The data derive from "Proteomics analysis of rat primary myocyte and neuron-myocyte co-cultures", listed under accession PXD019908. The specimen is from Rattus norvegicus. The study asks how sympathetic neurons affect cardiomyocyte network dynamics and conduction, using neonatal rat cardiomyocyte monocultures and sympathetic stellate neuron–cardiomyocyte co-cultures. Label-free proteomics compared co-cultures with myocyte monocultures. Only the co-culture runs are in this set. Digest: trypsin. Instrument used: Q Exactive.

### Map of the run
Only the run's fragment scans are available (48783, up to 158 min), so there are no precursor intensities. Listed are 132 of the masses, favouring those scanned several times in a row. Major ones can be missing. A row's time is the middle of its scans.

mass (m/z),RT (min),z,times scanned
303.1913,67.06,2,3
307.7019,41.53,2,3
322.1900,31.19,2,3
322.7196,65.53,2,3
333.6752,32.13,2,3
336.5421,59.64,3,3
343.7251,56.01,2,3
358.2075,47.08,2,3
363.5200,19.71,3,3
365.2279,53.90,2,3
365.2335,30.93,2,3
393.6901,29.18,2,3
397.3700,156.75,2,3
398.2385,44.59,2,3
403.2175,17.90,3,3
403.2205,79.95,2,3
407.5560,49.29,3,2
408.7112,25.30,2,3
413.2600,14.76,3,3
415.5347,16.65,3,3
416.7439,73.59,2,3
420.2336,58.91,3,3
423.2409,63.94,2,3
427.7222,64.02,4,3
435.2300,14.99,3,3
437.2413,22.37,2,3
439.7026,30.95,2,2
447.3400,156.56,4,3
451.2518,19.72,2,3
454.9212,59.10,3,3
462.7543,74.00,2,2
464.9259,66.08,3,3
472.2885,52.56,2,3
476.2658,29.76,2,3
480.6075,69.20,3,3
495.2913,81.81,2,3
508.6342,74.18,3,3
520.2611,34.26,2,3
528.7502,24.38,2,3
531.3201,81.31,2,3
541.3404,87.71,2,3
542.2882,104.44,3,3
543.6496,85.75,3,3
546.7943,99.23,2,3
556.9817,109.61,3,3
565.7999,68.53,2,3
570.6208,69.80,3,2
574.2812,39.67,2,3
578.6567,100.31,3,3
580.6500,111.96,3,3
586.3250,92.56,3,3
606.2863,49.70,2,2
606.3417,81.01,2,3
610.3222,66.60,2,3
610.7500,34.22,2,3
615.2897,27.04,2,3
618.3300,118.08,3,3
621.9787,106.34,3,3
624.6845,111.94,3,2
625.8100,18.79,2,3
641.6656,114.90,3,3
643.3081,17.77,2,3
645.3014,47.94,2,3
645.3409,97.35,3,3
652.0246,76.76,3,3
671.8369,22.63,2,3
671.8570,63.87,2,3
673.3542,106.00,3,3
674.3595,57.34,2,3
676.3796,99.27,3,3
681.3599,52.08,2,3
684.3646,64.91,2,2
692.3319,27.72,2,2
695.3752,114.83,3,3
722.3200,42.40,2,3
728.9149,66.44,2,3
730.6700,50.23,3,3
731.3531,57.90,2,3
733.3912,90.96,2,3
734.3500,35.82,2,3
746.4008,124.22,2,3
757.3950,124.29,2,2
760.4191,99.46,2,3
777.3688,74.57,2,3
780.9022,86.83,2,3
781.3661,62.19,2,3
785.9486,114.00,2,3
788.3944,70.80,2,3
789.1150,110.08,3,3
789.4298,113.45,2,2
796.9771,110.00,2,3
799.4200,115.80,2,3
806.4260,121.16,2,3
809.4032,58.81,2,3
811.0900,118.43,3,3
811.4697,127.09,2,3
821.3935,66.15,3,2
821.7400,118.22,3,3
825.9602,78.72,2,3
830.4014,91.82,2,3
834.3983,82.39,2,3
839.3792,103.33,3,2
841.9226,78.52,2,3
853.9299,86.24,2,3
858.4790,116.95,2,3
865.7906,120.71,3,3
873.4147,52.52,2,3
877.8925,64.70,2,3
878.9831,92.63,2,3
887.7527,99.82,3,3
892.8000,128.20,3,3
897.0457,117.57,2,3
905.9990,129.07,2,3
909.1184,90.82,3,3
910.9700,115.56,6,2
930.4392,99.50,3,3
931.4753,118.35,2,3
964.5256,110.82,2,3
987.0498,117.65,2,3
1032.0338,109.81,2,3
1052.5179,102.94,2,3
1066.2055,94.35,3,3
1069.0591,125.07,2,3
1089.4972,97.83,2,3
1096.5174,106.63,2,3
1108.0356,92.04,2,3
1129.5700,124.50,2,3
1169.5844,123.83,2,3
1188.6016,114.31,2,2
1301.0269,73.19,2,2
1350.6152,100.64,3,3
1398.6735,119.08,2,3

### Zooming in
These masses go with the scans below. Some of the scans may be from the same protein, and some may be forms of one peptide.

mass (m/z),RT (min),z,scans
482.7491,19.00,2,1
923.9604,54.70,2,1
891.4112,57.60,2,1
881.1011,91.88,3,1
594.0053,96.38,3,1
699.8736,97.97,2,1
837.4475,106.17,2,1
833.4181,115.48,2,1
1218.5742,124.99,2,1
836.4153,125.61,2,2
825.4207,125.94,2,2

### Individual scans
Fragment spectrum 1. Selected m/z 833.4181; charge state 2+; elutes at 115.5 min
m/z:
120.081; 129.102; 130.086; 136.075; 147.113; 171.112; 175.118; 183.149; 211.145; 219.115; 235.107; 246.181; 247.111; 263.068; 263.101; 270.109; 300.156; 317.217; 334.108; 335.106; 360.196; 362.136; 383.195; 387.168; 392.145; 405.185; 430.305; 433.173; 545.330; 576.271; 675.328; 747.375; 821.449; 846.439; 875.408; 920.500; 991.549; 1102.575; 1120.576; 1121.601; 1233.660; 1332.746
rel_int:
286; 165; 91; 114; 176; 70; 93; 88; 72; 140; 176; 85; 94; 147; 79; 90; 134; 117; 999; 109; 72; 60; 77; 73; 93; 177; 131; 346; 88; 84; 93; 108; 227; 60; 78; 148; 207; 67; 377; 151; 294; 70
Marked peaks: 147.113 [y1 +K], 246.181 [y2 +V], 317.217 [y3 +A], 430.305 [y4 +L], 545.330 [y5 +D], 821.449 [y7 +FE], 920.500 [y8 +V], 991.549 [y9 +A], 1120.576 [y10 +E], 1233.660 [y11 +I], 1332.746 [y12 +V], 334.108 [b3 +ADM[Oxidation]], 433.173 [b4 +V], 129.102 [y1-H2O], 130.086 [y1-NH3], 1102.575 [y10-H2O], 270.109 [b3-CH4SO], 171.112 [internal AV], 219.115 [internal M[Oxidation]V-CO], 247.111 [internal M[Oxidation]V], 263.068 [internal DM[Oxidation]], 300.156 [internal EAV], 360.196 [internal M[Oxidation]VI], 362.136 [internal DM[Oxidation]V], 392.145 [internal FED], 120.081 [immonium F]
Peptide candidates:
* ADM[Oxidation]VIEAVFEDLAVK - confident
Protein: Trifunctional enzyme subunit alpha, mitochondrial (Hadha, Q64428)

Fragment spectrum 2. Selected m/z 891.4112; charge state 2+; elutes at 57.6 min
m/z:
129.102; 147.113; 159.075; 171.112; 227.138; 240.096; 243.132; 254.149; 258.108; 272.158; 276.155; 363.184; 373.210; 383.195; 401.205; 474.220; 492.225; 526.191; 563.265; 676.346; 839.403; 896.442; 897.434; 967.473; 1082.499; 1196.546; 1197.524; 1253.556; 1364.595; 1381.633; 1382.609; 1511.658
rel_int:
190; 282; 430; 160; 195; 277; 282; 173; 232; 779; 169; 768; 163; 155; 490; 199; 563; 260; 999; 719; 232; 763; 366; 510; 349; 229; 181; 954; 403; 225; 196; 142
Marked peaks: 147.113 [y1 +K], 276.155 [y2 +E], 363.184 [y3 +S], 492.225 [y4 +E], 563.265 [y5 +A], 676.346 [y6 +L], 839.403 [y7 +Y], 896.442 [y8 +G], 967.473 [y9 +A], 1082.499 [y10 +D], 1196.546 [y11 +N], 1253.556 [y12 +G], 1381.633 [y13 +Q], 159.075 [b2 +TG], 272.158 [b3 +L], 401.205 [b4 +E], 129.102 [y1-H2O], 474.220 [y4-H2O], 1364.595 [y13-NH3], 254.149 [b3-H2O], 383.195 [b4-H2O], 373.210 [a4], 171.112 [internal GL], 240.096 [internal EQ-H2O], 243.132 [internal LE], 258.108 [internal EQ]
Peptide candidates:
* TGLEQGNDAGYLAESEK - confident
Protein: Trifunctional enzyme subunit alpha, mitochondrial (Hadha, Q64428)

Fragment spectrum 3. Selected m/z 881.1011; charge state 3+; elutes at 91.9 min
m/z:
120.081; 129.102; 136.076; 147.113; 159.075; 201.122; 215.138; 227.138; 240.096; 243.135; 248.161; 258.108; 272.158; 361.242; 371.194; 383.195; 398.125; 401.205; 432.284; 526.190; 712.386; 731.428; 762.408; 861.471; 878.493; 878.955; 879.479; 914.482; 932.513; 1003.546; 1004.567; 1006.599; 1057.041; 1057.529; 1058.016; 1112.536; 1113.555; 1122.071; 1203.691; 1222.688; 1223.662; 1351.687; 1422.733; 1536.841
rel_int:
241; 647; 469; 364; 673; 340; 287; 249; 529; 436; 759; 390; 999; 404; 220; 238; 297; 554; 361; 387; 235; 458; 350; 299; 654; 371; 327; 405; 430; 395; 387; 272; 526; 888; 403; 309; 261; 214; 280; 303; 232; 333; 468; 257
Relative to scan 2, this peptide measures about 859.47 Da heavier. Recurring here: scan 2's b2, b3, b4 and y1. Shifted by that mass: that scan's y4 to 1351.687 (y12 here), y5 to 1422.733 (y13 here).
Marked peaks: 147.113 [y1 +K], 248.161 [y2 +T], 361.242 [y3 +L], 432.284 [y4 +A], 731.428 [y7 +GEL], 878.493 [y8 +F], 1006.599 [y9 +K], 1222.688 [y11 +SE], 1351.687 [y12 +E], 1422.733 [y13 +A], 1057.041 [y20++], 159.075 [b2 +TG], 272.158 [b3 +L], 401.205 [b4 +E], 129.102 [y1-H2O], 861.471 [y8-NH3], 1112.536 [y21-NH3++], 383.195 [b4-H2O], 215.138 [internal LT], 240.096 [internal EQ-H2O], 243.135 [internal LE], 258.108 [internal EQ], 371.194 [internal LEQ], 120.081 [immonium F], 136.076 [immonium Y]
Peptide candidates:
* TGLEQGNDAGYLAESEKFGELALTK - confident
Protein: Trifunctional enzyme subunit alpha, mitochondrial (Hadha, Q64428)

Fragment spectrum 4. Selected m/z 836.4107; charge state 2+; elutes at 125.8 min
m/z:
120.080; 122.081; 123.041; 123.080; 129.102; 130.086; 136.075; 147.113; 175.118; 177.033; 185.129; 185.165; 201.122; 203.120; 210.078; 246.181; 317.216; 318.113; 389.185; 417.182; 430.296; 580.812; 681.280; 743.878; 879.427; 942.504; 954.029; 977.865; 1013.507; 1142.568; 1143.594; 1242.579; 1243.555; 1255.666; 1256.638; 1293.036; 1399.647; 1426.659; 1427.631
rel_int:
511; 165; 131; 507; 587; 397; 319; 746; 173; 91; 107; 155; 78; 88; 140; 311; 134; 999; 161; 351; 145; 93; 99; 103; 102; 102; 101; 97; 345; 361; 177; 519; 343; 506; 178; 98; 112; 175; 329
Against scan 1, this peptide measures about 5.99 Da heavier. Recurring here: scan 1's y1, y2, y3 and y4.
Marked peaks: 147.113 [y1 +K], 246.181 [y2 +V], 317.216 [y3 +A], 430.296 [y4 +L], 942.504 [y8], 1142.568 [y10 +EA], 1255.666 [y11 +I], 318.113 [b3 +ADM], 417.182 [b4 +V], 1426.659 [b13], 129.102 [y1-H2O], 130.086 [y1-NH3], 389.185 [a4], 185.129 [internal LA], 120.080 [immonium F]
Peptide candidates:
* ADMVIEAVFEDLAVK with a sodium ion in place of a proton (+21.982 Da) (unlocalised) - fairly confident
Protein: Trifunctional enzyme subunit alpha, mitochondrial (Hadha, Q64428)

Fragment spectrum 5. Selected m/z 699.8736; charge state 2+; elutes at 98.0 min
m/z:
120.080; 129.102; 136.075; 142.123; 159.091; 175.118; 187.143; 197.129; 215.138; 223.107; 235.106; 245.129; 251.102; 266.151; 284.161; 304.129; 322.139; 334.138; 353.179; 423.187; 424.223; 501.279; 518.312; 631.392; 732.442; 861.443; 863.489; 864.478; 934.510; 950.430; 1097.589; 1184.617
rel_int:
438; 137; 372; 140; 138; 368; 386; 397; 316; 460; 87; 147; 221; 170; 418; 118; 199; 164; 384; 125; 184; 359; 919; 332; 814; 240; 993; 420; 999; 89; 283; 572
Marked peaks: 175.118 [y1 +R], 518.312 [y4 +PFV], 631.392 [y5 +I], 732.442 [y6 +T], 863.489 [y7 +M], 934.510 [y8 +A], 1097.589 [y9 +Y], 1184.617 [y10 +S], 215.138 [b2 +LT], 501.279 [y4-NH3], 197.129 [b2-H2O], 284.161 [b3-H2O], 187.143 [a2], 223.107 [internal SY-CO], 235.106 [internal YA], 245.129 [internal PF], 251.102 [internal SY], 304.129 [internal SYA-H2O], 322.139 [internal SYA], 423.187 [internal TSYA], 120.080 [immonium F], 136.075 [immonium Y]
Peptide candidates:
* LTSYAMTIPFVR - confident
Protein: Trifunctional enzyme subunit alpha, mitochondrial (Hadha, Q64428)

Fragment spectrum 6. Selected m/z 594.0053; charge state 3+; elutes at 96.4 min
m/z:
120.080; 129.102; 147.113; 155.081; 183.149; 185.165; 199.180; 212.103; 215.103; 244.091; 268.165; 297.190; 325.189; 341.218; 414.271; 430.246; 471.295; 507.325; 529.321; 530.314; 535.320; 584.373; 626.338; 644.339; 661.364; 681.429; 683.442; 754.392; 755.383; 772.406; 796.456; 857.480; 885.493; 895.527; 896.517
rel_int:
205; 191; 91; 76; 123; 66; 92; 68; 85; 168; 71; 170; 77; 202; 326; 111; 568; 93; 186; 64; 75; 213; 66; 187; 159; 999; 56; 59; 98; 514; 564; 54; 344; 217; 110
Marked peaks: 147.113 [y1 +K], 414.271 [y4 +PGI], 471.295 [y5 +G], 584.373 [y6 +L], 681.429 [y7 +P], 341.218 [y7++], 796.456 [y8 +D], 895.527 [y9 +V], 430.246 [b4], 529.321 [b5 +V], 644.339 [b6 +D], 772.406 [b7 +Q], 885.493 [b8 +L], 129.102 [y1-H2O], 626.338 [b6-H2O], 754.392 [b7-H2O], 755.383 [b7-NH3], 155.081 [internal GP], 212.103 [internal GPG], 215.103 [internal VD], 244.091 [internal DQ], 268.165 [internal PLG], 325.189 [internal LGPG], 535.320 [internal PLGPGI]
Peptide candidates:
* KMGLVDQLVDPLGPGIK - confident
Protein: Trifunctional enzyme subunit alpha, mitochondrial (Hadha, Q64428)

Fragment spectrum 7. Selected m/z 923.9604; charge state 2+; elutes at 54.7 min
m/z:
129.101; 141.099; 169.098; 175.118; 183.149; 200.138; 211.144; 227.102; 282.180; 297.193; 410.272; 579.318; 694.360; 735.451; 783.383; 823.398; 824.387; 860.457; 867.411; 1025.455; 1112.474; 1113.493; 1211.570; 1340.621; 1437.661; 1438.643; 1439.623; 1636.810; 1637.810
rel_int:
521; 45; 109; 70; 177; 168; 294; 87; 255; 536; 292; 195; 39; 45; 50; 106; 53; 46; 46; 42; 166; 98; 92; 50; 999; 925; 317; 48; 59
Marked peaks: 175.118 [y1 +R], 579.318 [y4 +IQY], 694.360 [y5 +D], 823.398 [y6 +E], 1025.455 [y8 +SD], 1112.474 [y9 +S], 1211.570 [y10 +V], 1340.621 [y11 +E], 1437.661 [y12 +P], 783.383 [y13++ +K], 1636.810 [y14 +A], 867.411 [y15++ +P], 211.144 [b2 +LP], 282.180 [b3 +A], 410.272 [b4 +K], 735.451 [b7 +PEV], 183.149 [a2], 169.098 [internal PA], 227.102 [internal PE], 297.193 [internal PAK], 1637.810 [y14 isotope]
Peptide candidates:
* LPAKPEVSSDEDIQYR - confident
Protein: Trifunctional enzyme subunit alpha, mitochondrial (Hadha, Q64428)

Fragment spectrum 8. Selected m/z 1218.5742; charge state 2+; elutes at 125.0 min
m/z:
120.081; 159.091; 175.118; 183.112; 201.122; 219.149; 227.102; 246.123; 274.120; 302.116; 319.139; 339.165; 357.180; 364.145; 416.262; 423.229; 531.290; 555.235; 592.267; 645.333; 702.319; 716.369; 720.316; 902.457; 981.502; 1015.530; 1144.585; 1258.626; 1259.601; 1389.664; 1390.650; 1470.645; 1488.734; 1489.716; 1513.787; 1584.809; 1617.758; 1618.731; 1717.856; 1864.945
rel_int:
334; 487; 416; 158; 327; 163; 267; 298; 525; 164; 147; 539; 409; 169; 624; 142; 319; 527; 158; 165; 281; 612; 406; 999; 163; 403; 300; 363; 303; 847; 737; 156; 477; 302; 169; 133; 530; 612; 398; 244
Marked peaks: 175.118 [y1 +R], 416.262 [y3 +QI], 531.290 [y4 +D], 645.333 [y5 +N], 716.369 [y6 +A], 902.457 [y7 +W], 1015.530 [y8 +I], 1144.585 [y9 +E], 1258.626 [y10 +N], 1389.664 [y11 +M], 1488.734 [y12 +V], 1617.758 [y13 +E], 357.180 [b3 +EVQ], 720.316 [b6 +SEF], 339.165 [b3-H2O], 555.235 [b5-H2O], 702.319 [b6-H2O], 201.122 [a2], 120.081 [immonium F], 159.091 [immonium W]
Peptide candidates:
* EVQSEFVEVMNEIWANDQIR - confident
Protein: Trifunctional enzyme subunit alpha, mitochondrial (Hadha, Q64428)

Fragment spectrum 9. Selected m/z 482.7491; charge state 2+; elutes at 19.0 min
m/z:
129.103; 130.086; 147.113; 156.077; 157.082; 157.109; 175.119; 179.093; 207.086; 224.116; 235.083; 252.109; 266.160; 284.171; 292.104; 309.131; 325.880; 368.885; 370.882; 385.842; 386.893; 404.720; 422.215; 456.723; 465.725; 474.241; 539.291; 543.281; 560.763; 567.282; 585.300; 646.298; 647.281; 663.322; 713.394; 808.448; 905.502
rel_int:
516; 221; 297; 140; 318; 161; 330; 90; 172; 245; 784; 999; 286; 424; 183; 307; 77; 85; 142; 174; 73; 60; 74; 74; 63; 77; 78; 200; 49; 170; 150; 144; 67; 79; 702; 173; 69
Marked peaks: 147.113 [y1 +K], 284.171 [y2 +H], 713.394 [y7], 252.109 [b2 +NH], 309.131 [b3 +G], 422.215 [b4 +I], 129.103 [y1-H2O], 130.086 [y1-NH3], 266.160 [y2-H2O], 235.083 [b2-NH3], 292.104 [b3-NH3], 663.322 [b7-H2O], 224.116 [a2], 474.241 [prec-NH3++]
Peptide candidates:
* NHGISTAHK - confident
Protein: Low molecular weight phosphotyrosine protein phosphatase (A0ABK0LKL1)

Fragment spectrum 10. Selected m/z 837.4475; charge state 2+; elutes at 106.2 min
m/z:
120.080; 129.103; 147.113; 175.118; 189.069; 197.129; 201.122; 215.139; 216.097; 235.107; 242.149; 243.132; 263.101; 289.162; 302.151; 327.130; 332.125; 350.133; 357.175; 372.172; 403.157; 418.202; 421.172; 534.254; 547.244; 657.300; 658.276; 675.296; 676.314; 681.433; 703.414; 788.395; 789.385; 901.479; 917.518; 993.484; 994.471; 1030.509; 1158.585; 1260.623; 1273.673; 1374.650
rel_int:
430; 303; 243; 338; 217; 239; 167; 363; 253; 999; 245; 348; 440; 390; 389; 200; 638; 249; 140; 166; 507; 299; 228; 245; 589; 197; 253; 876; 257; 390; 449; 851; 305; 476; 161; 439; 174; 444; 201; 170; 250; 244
Marked peaks: 147.113 [y1 +K], 681.433 [y7], 917.518 [y9 +VD[Cation:Na]], 1273.673 [y12 +DQL], 189.069 [b2 +MG], 302.151 [b3 +L], 993.484 [b9], 1260.623 [b12 +PLG], 129.103 [y1-H2O]
Peptide candidates:
* MGLVDQLVDPLGPGIK, carrying a sodium ion in place of a proton (+21.982 Da) at an undetermined site - tentative
Protein: Trifunctional enzyme subunit alpha, mitochondrial (Hadha, Q64428), if the peptide is right

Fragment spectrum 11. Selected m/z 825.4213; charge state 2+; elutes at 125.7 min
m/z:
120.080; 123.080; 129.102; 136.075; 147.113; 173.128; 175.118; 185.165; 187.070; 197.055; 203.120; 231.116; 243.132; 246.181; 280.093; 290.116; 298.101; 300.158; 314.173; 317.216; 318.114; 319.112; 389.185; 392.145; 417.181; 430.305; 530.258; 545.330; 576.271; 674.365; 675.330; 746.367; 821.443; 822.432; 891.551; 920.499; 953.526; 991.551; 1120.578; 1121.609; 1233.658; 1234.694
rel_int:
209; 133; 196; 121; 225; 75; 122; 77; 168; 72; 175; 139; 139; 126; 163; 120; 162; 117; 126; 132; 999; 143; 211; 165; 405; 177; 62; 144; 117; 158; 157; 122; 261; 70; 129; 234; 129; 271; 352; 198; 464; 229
Relative to scan 1, this peptide measures about 15.99 Da lighter. The peaks in common include that scan's y3, y4, y5, y7, y8, y9, y10 and y11. Shifted by that mass: that scan's b3 to 318.114, b4 to 417.181.
Marked peaks: 147.113 [y1 +K], 246.181 [y2 +V], 317.216 [y3 +A], 430.305 [y4 +L], 545.330 [y5 +D], 674.365 [y6 +E], 821.443 [y7 +F], 920.499 [y8 +V], 991.551 [y9 +A], 1120.578 [y10 +E], 1233.658 [y11 +I], 187.070 [b2 +AD], 318.114 [b3 +M], 417.181 [b4 +V], 530.258 [b5 +I], 129.102 [y1-H2O], 290.116 [a3], 389.185 [a4], 203.120 [internal MV-CO], 231.116 [internal MV], 243.132 [internal IE], 314.173 [internal IEA], 392.145 [internal FED], 120.080 [immonium F]
Peptide candidates:
* ADMVIEAVFEDLAVK - confident
Protein: Trifunctional enzyme subunit alpha, mitochondrial (Hadha, Q64428)

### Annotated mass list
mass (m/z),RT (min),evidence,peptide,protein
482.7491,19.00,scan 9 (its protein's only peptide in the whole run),NHGISTAHK,Low molecular weight phosphotyrosine protein phosphatase (A0ABK0LKL1) (rests on one peptide)
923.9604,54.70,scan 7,LPAKPEVSSDEDIQYR,Hadha
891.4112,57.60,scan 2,TGLEQGNDAGYLAESEK,Hadha
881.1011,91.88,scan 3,TGLEQGNDAGYLAESEKFGELALTK,Hadha
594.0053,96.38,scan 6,KMGLVDQLVDPLGPGIK,Hadha
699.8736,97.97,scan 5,LTSYAMTIPFVR,Hadha
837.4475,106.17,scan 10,MGLVDQLVDPLGPGIK with a sodium ion in place of a proton (+21.982 Da) (unlocalised) (only a guess),"Hadha, if the peptide is right"
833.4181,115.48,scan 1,ADM[Oxidation]VIEAVFEDLAVK,Hadha
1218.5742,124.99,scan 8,EVQSEFVEVMNEIWANDQIR,Hadha
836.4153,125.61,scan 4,"ADMVIEAVFEDLAVK and a sodium ion in place of a proton (+21.982 Da), position not fixed by the fragments",Hadha
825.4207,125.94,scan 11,ADMVIEAVFEDLAVK,Hadha

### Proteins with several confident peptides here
- Scans 1, 2, 3, 4, 5, 6, 7, 8 and 11: 7 peptides of Trifunctional enzyme subunit alpha, mitochondrial (Hadha, Q64428). These scans cover residues 67-86, 214-230, 268-279, 310-334, 441-455 and 661-676 of its 763 residues. Scan 10 may belong here too.